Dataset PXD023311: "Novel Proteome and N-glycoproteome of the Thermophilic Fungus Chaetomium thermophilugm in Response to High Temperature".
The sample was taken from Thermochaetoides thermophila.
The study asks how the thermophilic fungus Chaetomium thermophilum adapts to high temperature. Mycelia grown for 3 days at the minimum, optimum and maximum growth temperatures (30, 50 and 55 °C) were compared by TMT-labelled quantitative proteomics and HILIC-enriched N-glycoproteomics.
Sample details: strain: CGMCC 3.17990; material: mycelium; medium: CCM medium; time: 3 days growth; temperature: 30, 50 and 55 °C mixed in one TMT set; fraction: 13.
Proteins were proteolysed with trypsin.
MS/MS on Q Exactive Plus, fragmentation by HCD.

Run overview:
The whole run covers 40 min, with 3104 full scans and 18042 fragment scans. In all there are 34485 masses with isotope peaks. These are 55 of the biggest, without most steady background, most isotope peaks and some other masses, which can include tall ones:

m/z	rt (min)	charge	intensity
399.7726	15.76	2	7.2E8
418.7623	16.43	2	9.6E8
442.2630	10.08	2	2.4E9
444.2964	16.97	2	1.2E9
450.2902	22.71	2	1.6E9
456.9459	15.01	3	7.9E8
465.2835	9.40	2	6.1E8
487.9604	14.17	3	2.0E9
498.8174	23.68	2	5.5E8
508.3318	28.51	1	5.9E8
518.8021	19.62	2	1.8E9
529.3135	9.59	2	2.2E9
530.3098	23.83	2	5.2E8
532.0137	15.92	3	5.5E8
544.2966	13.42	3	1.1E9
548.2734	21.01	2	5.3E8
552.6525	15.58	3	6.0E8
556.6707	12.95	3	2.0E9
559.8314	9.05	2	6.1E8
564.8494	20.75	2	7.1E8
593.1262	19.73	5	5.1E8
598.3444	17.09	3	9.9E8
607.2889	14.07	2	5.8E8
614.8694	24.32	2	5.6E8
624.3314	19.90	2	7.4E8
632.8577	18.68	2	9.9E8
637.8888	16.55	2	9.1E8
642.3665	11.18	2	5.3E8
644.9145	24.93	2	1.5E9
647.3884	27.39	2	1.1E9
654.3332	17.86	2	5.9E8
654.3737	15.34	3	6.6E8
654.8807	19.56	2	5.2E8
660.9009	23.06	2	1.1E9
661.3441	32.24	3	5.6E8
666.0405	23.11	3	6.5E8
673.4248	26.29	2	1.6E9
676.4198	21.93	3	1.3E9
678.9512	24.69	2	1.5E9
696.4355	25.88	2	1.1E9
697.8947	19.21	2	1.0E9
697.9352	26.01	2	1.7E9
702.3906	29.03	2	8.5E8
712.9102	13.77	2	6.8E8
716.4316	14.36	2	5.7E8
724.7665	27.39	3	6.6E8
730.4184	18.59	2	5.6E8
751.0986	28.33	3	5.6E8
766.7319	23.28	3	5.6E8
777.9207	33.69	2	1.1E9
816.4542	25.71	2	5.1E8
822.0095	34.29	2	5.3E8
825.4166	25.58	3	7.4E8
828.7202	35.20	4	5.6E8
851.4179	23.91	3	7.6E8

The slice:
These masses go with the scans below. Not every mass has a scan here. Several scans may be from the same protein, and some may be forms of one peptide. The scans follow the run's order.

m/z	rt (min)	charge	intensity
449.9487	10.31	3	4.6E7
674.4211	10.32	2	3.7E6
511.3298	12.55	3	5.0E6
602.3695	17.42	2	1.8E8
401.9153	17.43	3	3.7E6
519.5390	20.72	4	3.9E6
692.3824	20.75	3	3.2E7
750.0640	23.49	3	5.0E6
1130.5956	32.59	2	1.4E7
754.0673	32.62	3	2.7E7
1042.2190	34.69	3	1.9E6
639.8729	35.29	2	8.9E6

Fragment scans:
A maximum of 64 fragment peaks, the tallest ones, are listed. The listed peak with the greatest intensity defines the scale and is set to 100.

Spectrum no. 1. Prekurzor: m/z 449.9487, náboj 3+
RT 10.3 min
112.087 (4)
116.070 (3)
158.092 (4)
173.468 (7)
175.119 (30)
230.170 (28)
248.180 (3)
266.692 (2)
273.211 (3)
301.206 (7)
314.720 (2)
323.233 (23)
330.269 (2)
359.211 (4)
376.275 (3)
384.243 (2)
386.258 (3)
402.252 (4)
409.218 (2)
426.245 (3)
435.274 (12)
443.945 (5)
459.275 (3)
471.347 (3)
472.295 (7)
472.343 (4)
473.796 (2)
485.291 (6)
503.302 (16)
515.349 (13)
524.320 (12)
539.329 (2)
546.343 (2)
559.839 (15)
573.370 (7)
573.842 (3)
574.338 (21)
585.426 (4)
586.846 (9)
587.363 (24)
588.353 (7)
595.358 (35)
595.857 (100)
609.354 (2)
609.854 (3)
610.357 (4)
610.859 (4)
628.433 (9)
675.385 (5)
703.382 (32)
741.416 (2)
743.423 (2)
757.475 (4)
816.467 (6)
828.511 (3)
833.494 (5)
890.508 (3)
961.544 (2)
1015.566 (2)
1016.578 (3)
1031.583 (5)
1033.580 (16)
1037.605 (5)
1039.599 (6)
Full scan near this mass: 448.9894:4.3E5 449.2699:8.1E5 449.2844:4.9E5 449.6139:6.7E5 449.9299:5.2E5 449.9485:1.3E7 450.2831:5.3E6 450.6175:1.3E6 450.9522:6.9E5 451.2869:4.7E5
Putative peptide: (+229.16)-ATTAELK(+229.16)R
Estimated probability: 99%
Next best: none
From: MEMO1 family protein (CTHT_0048080, G0SAX0, Chaetomium thermophilum)
Explained peaks:
175.119: y(1) +R
266.692: y(2)(2+) +K(+229.16)
323.233: y(3)(2+) +L
473.796: y(6)(2+) +TAE
524.320: y(7)(2+) +T
301.206: b(1) +(+229.16)-A
402.252: b(2) +T
503.302: b(3) +T
574.338: b(4) +A
703.382: b(5) +E
816.467: b(6) +L
587.363: b(7)(2+) +K(+229.16)
158.092: y(1)-NH3
515.349: y(2)-NH3
628.433: y(3)-NH3
314.720: y(3)-NH3(2+)
757.475: y(4)-NH3
828.511: y(5)-NH3
384.243: b(2)-H2O
485.291: b(3)-H2O
273.211: a(1)
546.343: a(4)
675.385: a(5)
443.945: precursor-H2O(3+)
112.087: Imm-R-NH3
230.170: tag ion

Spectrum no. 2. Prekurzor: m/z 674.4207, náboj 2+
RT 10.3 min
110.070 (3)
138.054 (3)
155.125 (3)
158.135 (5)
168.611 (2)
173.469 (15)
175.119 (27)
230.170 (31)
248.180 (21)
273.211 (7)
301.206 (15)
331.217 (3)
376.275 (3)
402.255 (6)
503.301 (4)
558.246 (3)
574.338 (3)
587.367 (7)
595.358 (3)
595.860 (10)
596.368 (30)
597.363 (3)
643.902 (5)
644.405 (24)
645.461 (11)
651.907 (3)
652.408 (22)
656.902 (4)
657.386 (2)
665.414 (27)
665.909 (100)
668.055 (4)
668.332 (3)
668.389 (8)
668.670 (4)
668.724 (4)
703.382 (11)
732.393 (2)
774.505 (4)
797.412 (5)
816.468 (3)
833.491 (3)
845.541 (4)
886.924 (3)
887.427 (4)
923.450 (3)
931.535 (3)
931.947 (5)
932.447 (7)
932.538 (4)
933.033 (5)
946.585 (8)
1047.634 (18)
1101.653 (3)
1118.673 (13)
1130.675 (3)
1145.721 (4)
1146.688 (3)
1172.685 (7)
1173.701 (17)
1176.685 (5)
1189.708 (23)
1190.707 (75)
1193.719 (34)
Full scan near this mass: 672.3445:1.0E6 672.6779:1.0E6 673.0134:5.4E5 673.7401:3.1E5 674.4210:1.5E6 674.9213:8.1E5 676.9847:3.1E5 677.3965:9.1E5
Same neutral mass as scan 1, in a different charge state and at about the same time. The peaks in common include scan 1's b(1), b(2), b(3), b(4), b(5), b(6), b(7)(2+) and y(1).
Putative peptide: (+229.16)-ATTAELK(+229.16)R
Estimated probability: 99%
Next best: none
From: MEMO1 family protein (CTHT_0048080, G0SAX0, Chaetomium thermophilum)
Explained peaks:
175.119: y(1) +R
645.461: y(3) +LK(+229.16)
774.505: y(4) +E
845.541: y(5) +A
946.585: y(6) +T
1047.634: y(7) +T
301.206: b(1) +(+229.16)-A
402.255: b(2) +T
503.301: b(3) +T
574.338: b(4) +A
703.382: b(5) +E
816.468: b(6) +L
587.367: b(7)(2+) +K(+229.16)
273.211: a(1)
665.414: precursor-H2O(2+)
665.909: precursor-NH3(2+)
230.170: tag ion

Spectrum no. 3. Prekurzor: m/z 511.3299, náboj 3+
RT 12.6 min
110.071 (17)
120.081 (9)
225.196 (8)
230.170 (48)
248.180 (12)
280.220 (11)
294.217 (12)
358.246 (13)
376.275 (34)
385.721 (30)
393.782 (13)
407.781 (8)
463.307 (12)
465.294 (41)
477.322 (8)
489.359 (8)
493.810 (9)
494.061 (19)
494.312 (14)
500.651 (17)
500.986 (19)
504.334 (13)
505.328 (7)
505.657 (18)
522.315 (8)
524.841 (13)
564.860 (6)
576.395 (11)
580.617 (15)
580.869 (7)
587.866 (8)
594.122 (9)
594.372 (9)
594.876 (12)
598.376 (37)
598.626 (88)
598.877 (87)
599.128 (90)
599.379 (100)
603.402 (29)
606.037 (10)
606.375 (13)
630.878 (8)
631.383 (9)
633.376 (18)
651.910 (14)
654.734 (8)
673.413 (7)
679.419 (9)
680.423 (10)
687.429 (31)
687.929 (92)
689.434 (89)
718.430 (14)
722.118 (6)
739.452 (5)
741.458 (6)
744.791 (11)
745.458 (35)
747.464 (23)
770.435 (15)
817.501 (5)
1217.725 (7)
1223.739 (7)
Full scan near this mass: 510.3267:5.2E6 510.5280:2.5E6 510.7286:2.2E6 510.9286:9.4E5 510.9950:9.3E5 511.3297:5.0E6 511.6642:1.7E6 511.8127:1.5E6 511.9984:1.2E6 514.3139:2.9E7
Putative peptide: (+229.16)-K(+229.16)QVDNLK(+229.16)
Estimated probability: 90%
Next best: none
From: Uncharacterized protein (CTHT_0070270, G0SHJ8, Chaetomium thermophilum)
Explained peaks:
376.275: y(1) +K(+229.16)
489.359: y(2) +L
603.402: y(3) +N
718.430: y(4) +D
817.501: y(5) +V
294.217: b(1)(2+) +(+229.16)-K(+229.16)
358.246: b(2)(2+) +Q
407.781: b(3)(2+) +V
465.294: b(4)(2+) +D
522.315: b(5)(2+) +N
505.328: precursor-H2O(3+)
505.657: precursor-NH3(3+)
230.170: tag ion

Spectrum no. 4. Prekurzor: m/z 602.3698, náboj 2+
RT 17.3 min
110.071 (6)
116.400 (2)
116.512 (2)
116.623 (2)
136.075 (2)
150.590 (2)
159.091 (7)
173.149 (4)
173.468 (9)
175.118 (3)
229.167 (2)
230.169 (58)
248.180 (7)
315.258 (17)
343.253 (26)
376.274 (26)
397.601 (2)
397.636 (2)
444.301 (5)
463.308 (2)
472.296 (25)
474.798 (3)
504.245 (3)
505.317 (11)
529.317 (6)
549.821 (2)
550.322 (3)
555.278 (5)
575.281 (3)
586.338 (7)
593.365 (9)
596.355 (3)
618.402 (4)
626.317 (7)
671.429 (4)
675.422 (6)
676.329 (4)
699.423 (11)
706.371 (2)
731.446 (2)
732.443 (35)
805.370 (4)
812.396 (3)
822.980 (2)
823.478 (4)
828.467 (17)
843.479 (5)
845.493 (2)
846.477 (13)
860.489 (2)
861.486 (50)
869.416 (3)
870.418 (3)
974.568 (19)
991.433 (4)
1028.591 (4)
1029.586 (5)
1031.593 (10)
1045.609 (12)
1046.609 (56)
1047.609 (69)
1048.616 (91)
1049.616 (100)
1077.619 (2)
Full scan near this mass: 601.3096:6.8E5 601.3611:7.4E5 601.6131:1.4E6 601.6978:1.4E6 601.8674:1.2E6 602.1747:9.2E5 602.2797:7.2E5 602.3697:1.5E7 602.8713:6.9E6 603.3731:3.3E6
Putative peptide: (+229.16)-IEGGLEK(+229.16)
Estimated probability: 85%
Next best: (+229.16)-LEGGLEK(+229.16) (confidence 10%)
The I/L forms fit the peaks equally well.
From: NADH-ubiquinone oxidoreductase-like protein (CTHT_0029890, G0S8H4, Chaetomium thermophilum)
Explained peaks (top candidate):
376.274: y(1) +K(+229.16)
505.317: y(2) +E
618.402: y(3) +L
675.422: y(4) +G
732.443: y(5) +G
861.486: y(6) +E
343.253: b(1) +(+229.16)-I
472.296: b(2) +E
529.317: b(3) +G
586.338: b(4) +G
699.423: b(5) +L
828.467: b(6) +E
843.479: y(6)-H2O
315.258: a(1)
444.301: a(2)
671.429: a(5)
593.365: precursor-H2O(2+)
230.169: tag ion

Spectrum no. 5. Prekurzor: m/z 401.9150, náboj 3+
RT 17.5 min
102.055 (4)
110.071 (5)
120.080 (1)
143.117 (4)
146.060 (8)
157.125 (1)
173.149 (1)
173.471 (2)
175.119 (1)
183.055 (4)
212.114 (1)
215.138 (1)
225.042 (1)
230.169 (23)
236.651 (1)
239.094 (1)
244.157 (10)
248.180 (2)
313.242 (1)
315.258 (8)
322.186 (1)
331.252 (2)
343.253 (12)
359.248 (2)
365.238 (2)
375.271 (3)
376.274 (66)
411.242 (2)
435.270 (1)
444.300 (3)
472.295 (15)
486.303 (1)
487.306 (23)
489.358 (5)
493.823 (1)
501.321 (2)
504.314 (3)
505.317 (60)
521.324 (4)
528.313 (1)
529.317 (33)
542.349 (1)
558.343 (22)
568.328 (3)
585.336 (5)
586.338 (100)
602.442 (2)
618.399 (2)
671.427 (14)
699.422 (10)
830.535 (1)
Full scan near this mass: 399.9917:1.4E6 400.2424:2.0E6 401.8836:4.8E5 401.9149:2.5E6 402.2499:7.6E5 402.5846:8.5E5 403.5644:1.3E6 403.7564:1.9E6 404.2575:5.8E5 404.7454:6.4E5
The same neutral mass as scan 4, at another charge and at about the same time. Recurring here: scan 4's b(1), b(2), b(3), b(4), b(5), y(1), y(2) and y(3).
Putative peptide: (+229.16)-IEGGLEK(+229.16)
Estimated probability: 85%
Next best: (+229.16)-LEGGLEK(+229.16) (confidence 10%)
The I/L forms fit the peaks equally well.
From: NADH-ubiquinone oxidoreductase-like protein (CTHT_0029890, G0S8H4, Chaetomium thermophilum)
Explained peaks (top candidate):
376.274: y(1) +K(+229.16)
505.317: y(2) +E
618.399: y(3) +L
343.253: b(1) +(+229.16)-I
472.295: b(2) +E
529.317: b(3) +G
586.338: b(4) +G
699.422: b(5) +L
359.248: y(1)-NH3
487.306: y(2)-H2O
244.157: y(2)-H2O(2+)
568.328: b(4)-H2O
315.258: a(1)
444.300: a(2)
501.321: a(3)
558.343: a(4)
671.427: a(5)
102.055: Imm-E
230.169: tag ion

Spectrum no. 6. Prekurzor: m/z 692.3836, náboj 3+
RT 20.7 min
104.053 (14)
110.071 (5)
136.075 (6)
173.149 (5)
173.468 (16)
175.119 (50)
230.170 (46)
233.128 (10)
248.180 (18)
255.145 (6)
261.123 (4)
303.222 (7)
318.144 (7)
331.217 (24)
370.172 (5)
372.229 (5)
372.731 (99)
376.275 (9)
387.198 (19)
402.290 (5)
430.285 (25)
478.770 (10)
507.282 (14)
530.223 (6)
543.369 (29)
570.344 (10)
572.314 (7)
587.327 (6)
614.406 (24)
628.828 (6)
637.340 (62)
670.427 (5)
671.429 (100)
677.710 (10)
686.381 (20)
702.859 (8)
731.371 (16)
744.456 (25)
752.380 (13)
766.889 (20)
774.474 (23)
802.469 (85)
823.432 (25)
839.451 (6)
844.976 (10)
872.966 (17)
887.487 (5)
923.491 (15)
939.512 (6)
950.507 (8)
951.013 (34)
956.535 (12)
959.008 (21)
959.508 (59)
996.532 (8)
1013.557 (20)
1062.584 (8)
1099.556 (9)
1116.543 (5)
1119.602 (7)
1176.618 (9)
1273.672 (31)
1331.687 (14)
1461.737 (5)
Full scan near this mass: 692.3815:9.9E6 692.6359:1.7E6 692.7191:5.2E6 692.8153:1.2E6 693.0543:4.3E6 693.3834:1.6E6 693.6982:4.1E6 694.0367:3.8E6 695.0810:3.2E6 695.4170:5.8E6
Putative peptide: (+229.16)-TVLAGMPYGPDK(+229.16)PDR
Estimated probability: 99%
Next best: none
From: Uncharacterized protein (CTHT_0006400, G0RYE4, Chaetomium thermophilum)
Explained peaks:
175.119: y(1) +R
387.198: y(3) +PD
744.456: y(4) +K(+229.16)
372.731: y(4)(2+)
956.535: y(6) +PD
478.770: y(6)(2+)
1013.557: y(7) +G
507.282: y(7)(2+)
1176.618: y(8) +Y
1273.672: y(9) +P
637.340: y(9)(2+)
702.859: y(10)(2+) +M
1461.737: y(11) +G
731.371: y(11)(2+)
766.889: y(12)(2+) +A
823.432: y(13)(2+) +L
872.966: y(14)(2+) +V
331.217: b(1) +(+229.16)-T
430.285: b(2) +V
543.369: b(3) +L
614.406: b(4) +A
671.429: b(5) +G
802.469: b(6) +M
1062.584: b(8) +PY
1119.602: b(9) +G
1331.687: b(11) +PD
844.976: b(12)(2+) +K(+229.16)
951.013: b(14)(2+) +PD
370.172: y(3)-NH3
939.512: y(6)-NH3
996.532: y(7)-NH3
628.828: y(9)-NH3(2+)
303.222: a(1)
402.290: a(2)
774.474: a(6)
686.381: precursor-H2O(3+)
233.128: PY-CO internal
261.123: PY internal
318.144: PYG internal
530.223: PYGPD internal
570.344: PDK(+229.16) internal
887.487: PYGPDK(+229.16) internal
104.053: Imm-M
136.075: Imm-Y
230.170: tag ion

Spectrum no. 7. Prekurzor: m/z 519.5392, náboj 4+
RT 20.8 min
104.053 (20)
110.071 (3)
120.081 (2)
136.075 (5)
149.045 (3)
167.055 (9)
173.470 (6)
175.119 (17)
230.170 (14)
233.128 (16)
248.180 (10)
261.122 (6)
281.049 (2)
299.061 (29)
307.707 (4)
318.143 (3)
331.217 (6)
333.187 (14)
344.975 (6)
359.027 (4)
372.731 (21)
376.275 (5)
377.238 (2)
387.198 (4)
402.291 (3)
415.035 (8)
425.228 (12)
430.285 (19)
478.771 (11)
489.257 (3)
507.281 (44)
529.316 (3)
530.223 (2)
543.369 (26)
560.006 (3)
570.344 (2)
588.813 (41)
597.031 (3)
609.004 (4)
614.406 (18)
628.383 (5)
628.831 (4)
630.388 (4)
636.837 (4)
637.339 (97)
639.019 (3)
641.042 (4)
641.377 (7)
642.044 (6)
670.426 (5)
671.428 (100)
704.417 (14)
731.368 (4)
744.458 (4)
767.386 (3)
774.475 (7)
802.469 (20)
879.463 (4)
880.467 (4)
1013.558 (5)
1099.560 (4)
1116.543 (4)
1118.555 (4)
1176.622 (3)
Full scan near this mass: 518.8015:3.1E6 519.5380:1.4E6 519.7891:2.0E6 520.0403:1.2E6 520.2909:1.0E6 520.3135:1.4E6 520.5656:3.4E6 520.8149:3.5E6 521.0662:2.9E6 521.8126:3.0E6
Same neutral mass as scan 6, at another charge and at about the same time. The peaks in common include that scan's y(4), y(4)(2+), y(6)(2+), y(7), y(7)(2+), y(8), y(9)(2+) and y(11)(2+).
Putative peptide: (+229.16)-TVLAGMPYGPDK(+229.16)PDR
Estimated probability: 99%
Next best: none
From: Uncharacterized protein (CTHT_0006400, G0RYE4, Chaetomium thermophilum)
Explained peaks:
175.119: y(1) +R
387.198: y(3) +PD
744.458: y(4) +K(+229.16)
372.731: y(4)(2+)
478.771: y(6)(2+) +PD
1013.558: y(7) +G
507.281: y(7)(2+)
1176.622: y(8) +Y
588.813: y(8)(2+)
637.339: y(9)(2+) +P
425.228: y(9)(3+)
731.368: y(11)(2+) +GM
331.217: b(1) +(+229.16)-T
430.285: b(2) +V
543.369: b(3) +L
614.406: b(4) +A
671.428: b(5) +G
802.469: b(6) +M
628.831: y(9)-NH3(2+)
402.291: a(2)
774.475: a(6)
233.128: PY-CO internal
261.122: PY internal
318.143: PYG internal
530.223: PYGPD internal
570.344: PDK(+229.16) internal
104.053: Imm-M
136.075: Imm-Y
230.170: tag ion

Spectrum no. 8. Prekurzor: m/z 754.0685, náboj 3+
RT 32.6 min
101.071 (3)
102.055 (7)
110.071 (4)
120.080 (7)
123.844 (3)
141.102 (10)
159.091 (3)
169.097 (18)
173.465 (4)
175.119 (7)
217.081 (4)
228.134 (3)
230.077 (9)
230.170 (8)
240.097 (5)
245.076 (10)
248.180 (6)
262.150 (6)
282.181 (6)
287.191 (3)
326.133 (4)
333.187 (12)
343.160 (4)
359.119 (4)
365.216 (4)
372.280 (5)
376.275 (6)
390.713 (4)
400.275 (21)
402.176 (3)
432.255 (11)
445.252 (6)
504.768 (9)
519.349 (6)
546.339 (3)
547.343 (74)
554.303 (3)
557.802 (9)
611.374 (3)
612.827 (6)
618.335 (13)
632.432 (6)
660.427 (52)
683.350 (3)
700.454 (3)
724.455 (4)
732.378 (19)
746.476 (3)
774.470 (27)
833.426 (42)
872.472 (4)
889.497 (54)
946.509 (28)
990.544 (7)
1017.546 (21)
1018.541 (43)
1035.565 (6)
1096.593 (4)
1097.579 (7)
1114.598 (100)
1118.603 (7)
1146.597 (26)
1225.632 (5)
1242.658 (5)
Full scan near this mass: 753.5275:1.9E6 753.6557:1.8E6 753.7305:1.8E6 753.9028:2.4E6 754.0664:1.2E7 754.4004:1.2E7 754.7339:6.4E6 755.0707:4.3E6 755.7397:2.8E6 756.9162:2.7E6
Putative peptide: (+229.16)-GLFLNDEQPALTNWVASR
Estimated probability: 99%
Next best: none
From: Gylcosyl hydrolase 115 C-terminal domain-containing protein (CTHT_0018210, G0S2R7, Chaetomium thermophilum)
Explained peaks:
175.119: y(1) +R
262.150: y(2) +S
333.187: y(3) +A
432.255: y(4) +V
618.335: y(5) +W
732.378: y(6) +N
833.426: y(7) +T
946.509: y(8) +L
1017.546: y(9) +A
1114.598: y(10) +P
557.802: y(10)(2+)
1242.658: y(11) +Q
287.191: b(1) +(+229.16)-G
400.275: b(2) +L
547.343: b(3) +F
660.427: b(4) +L
774.470: b(5) +N
889.497: b(6) +D
1018.541: b(7) +E
1146.597: b(8) +Q
1096.593: y(10)-H2O
1097.579: y(10)-NH3
612.827: y(11)-H2O(2+)
872.472: b(6)-NH3
1225.632: b(9)-H2O
372.280: a(2)
519.349: a(3)
632.432: a(4)
746.476: a(5)
990.544: a(7)
1118.603: a(8)
141.102: PA-CO internal
169.097: PA internal
217.081: DE-CO internal
228.134: LN internal
230.077: ND internal
245.076: DE internal
282.181: PAL internal
343.160: LND internal
359.119: NDE internal
402.176: TNW internal
683.350: PALTNW internal
101.071: Imm-Q
102.055: Imm-E
120.080: Imm-F
159.091: Imm-W
230.170: tag ion

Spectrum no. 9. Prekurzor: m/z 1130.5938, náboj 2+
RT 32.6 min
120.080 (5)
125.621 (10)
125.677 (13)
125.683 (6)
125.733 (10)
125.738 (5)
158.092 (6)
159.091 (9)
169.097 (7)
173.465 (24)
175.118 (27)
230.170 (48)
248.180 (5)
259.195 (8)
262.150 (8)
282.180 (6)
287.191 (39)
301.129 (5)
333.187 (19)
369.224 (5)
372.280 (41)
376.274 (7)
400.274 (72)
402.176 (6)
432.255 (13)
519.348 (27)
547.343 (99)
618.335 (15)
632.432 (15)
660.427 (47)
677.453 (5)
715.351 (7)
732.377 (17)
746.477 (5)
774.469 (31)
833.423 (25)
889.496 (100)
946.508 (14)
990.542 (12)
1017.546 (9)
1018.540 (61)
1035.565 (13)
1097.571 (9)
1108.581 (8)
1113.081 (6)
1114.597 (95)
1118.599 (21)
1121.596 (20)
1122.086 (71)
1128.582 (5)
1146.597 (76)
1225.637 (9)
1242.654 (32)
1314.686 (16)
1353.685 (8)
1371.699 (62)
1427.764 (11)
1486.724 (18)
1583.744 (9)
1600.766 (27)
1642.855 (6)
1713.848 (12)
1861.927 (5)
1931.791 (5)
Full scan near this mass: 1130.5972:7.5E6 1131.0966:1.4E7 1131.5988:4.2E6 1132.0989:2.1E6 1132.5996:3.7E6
Same neutral mass as scan 8, in a different charge state and at about the same time. Shared peaks include that scan's y(4), y(5), y(6), y(7), y(8), y(9), y(10) and y(11).
Putative peptide: (+229.16)-GLFLNDEQPALTNWVASR
Estimated probability: 99%
Next best: none
From: Gylcosyl hydrolase 115 C-terminal domain-containing protein (CTHT_0018210, G0S2R7, Chaetomium thermophilum)
Explained peaks:
175.118: y(1) +R
262.150: y(2) +S
333.187: y(3) +A
432.255: y(4) +V
618.335: y(5) +W
732.377: y(6) +N
833.423: y(7) +T
946.508: y(8) +L
1017.546: y(9) +A
1114.597: y(10) +P
1242.654: y(11) +Q
1371.699: y(12) +E
1486.724: y(13) +D
1600.766: y(14) +N
1713.848: y(15) +L
287.191: b(1) +(+229.16)-G
400.274: b(2) +L
547.343: b(3) +F
660.427: b(4) +L
774.469: b(5) +N
889.496: b(6) +D
1018.540: b(7) +E
1146.597: b(8) +Q
1314.686: b(10) +PA
1427.764: b(11) +L
1642.855: b(13) +TN
158.092: y(1)-NH3
715.351: y(6)-NH3
1097.571: y(10)-NH3
1353.685: y(12)-H2O
1583.744: y(14)-NH3
1128.582: b(8)-H2O
1225.637: b(9)-H2O
259.195: a(1)
372.280: a(2)
519.348: a(3)
632.432: a(4)
746.477: a(5)
990.542: a(7)
1118.599: a(8)
1121.596: precursor-H2O(2+)
1122.086: precursor-NH3(2+)
169.097: PA internal
282.180: PAL internal
301.129: NW internal
402.176: TNW internal
120.080: Imm-F
159.091: Imm-W
230.170: tag ion

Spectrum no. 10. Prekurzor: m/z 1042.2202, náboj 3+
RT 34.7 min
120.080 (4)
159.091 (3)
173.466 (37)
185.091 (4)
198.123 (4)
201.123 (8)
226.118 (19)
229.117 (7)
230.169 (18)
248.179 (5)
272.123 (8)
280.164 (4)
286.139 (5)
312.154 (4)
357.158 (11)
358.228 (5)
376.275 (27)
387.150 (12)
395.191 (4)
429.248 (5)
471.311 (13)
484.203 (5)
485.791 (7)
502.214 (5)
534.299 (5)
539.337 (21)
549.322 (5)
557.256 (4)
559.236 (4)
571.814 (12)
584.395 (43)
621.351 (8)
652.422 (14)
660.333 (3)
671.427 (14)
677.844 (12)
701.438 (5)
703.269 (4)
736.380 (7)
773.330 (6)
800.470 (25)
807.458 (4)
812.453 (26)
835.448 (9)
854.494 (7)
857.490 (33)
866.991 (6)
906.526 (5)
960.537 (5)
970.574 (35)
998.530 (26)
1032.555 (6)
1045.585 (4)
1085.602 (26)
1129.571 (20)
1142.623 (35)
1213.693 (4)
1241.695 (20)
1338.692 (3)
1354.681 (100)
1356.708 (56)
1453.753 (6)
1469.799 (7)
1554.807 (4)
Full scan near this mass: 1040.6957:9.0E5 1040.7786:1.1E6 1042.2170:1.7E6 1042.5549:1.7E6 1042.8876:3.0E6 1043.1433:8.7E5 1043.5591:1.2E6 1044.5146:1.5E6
Putative peptide: (+229.16)-QIISEGLDGVDITTVPQMWC(+57.02)LYK(+229.16)
Estimated probability: 99%
Next best: none
From: Gylcosyl hydrolase 115 C-terminal domain-containing protein (CTHT_0018210, G0S2R7, Chaetomium thermophilum)
Explained peaks:
376.275: y(1) +K(+229.16)
539.337: y(2) +Y
652.422: y(3) +L
812.453: y(4) +C(+57.02)
998.530: y(5) +W
1129.571: y(6) +M
1354.681: y(8) +PQ
677.844: y(8)(2+)
1453.753: y(9) +V
1554.807: y(10) +T
358.228: b(1) +(+229.16)-Q
471.311: b(2) +I
584.395: b(3) +I
671.427: b(4) +S
800.470: b(5) +E
857.490: b(6) +G
970.574: b(7) +L
1085.602: b(8) +D
1142.623: b(9) +G
1241.695: b(10) +V
1356.708: b(11) +D
1469.799: b(12) +I
1213.693: a(10)
198.123: PQ-CO internal
201.123: IS internal
226.118: PQ internal
229.117: LD internal
272.123: DGV internal
286.139: GLD internal
357.158: PQM internal
387.150: DGVD internal
703.269: PQMWC(+57.02) internal
159.091: Imm-W
230.169: tag ion

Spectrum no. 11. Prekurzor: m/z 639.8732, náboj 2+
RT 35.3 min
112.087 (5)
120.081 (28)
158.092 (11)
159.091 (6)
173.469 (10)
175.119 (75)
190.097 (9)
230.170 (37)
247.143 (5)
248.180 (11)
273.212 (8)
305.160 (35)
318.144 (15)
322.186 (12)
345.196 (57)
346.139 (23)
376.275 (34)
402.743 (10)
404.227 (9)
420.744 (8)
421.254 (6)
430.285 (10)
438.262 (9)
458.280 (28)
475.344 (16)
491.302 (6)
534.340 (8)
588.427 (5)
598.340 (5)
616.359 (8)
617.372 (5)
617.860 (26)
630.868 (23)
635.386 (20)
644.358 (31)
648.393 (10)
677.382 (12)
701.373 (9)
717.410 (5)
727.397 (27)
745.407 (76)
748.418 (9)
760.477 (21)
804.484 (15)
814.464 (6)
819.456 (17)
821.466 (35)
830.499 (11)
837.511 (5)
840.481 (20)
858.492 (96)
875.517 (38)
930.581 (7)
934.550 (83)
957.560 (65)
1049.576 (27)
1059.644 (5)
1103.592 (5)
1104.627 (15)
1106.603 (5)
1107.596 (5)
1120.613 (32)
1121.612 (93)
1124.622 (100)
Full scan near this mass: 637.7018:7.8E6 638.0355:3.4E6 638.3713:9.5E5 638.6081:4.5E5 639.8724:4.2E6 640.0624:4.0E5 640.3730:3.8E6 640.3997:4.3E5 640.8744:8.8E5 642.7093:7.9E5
Putative peptide: (+229.16)-DLWTLVFR
Estimated probability: 99%
Next best: none
From: Uncharacterized protein (CTHT_0070270, G0SHJ8, Chaetomium thermophilum)
Explained peaks:
175.119: y(1) +R
322.186: y(2) +F
421.254: y(3) +V
534.340: y(4) +L
635.386: y(5) +T
821.466: y(6) +W
934.550: y(7) +L
345.196: b(1) +(+229.16)-D
458.280: b(2) +L
644.358: b(3) +W
745.407: b(4) +T
858.492: b(5) +L
957.560: b(6) +V
1104.627: b(7) +F
158.092: y(1)-NH3
305.160: y(2)-NH3
404.227: y(3)-NH3
617.372: y(5)-H2O
727.397: b(4)-H2O
840.481: b(5)-H2O
430.285: a(2)
616.359: a(3)
717.410: a(4)
830.499: a(5)
630.868: precursor-H2O(2+)
247.143: VF internal
112.087: Imm-R-NH3
120.081: Imm-F
159.091: Imm-W
230.170: tag ion

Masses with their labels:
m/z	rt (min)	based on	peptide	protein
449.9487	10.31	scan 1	(+229.16)-ATTAELK(+229.16)R	MEMO1 family protein (G0SAX0)
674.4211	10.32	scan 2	(+229.16)-ATTAELK(+229.16)R	MEMO1 family protein (G0SAX0)
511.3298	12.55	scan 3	(+229.16)-K(+229.16)QVDNLK(+229.16)	Uncharacterized protein (G0SHJ8)
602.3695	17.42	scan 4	(+229.16)-IEGGLEK(+229.16)	NADH-ubiquinone oxidoreductase-like protein (G0S8H4)
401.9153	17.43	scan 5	(+229.16)-IEGGLEK(+229.16)	NADH-ubiquinone oxidoreductase-like protein (G0S8H4)
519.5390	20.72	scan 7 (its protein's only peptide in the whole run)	(+229.16)-TVLAGMPYGPDK(+229.16)PDR	Uncharacterized protein (G0RYE4) (rests on one peptide)
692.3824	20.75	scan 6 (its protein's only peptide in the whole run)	(+229.16)-TVLAGMPYGPDK(+229.16)PDR	Uncharacterized protein (G0RYE4) (rests on one peptide)
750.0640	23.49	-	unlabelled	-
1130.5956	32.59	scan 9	(+229.16)-GLFLNDEQPALTNWVASR	Gylcosyl hydrolase 115 C-terminal domain-containing protein (G0S2R7)
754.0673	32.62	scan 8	(+229.16)-GLFLNDEQPALTNWVASR	Gylcosyl hydrolase 115 C-terminal domain-containing protein (G0S2R7)
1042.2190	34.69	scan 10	(+229.16)-QIISEGLDGVDITTVPQMWC(+57.02)LYK(+229.16)	Gylcosyl hydrolase 115 C-terminal domain-containing protein (G0S2R7)
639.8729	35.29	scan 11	(+229.16)-DLWTLVFR	Uncharacterized protein (G0SHJ8)

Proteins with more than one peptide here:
- Scans 3 and 11: 2 peptides of Uncharacterized protein (CTHT_0070270, G0SHJ8, Chaetomium thermophilum). These scans cover residues 148-162 of its 239 residues.
- Scans 8, 9 and 10: 2 peptides of Gylcosyl hydrolase 115 C-terminal domain-containing protein (CTHT_0018210, G0S2R7, Chaetomium thermophilum). These scans cover residues 232-249 and 391-413 of its 1073 residues.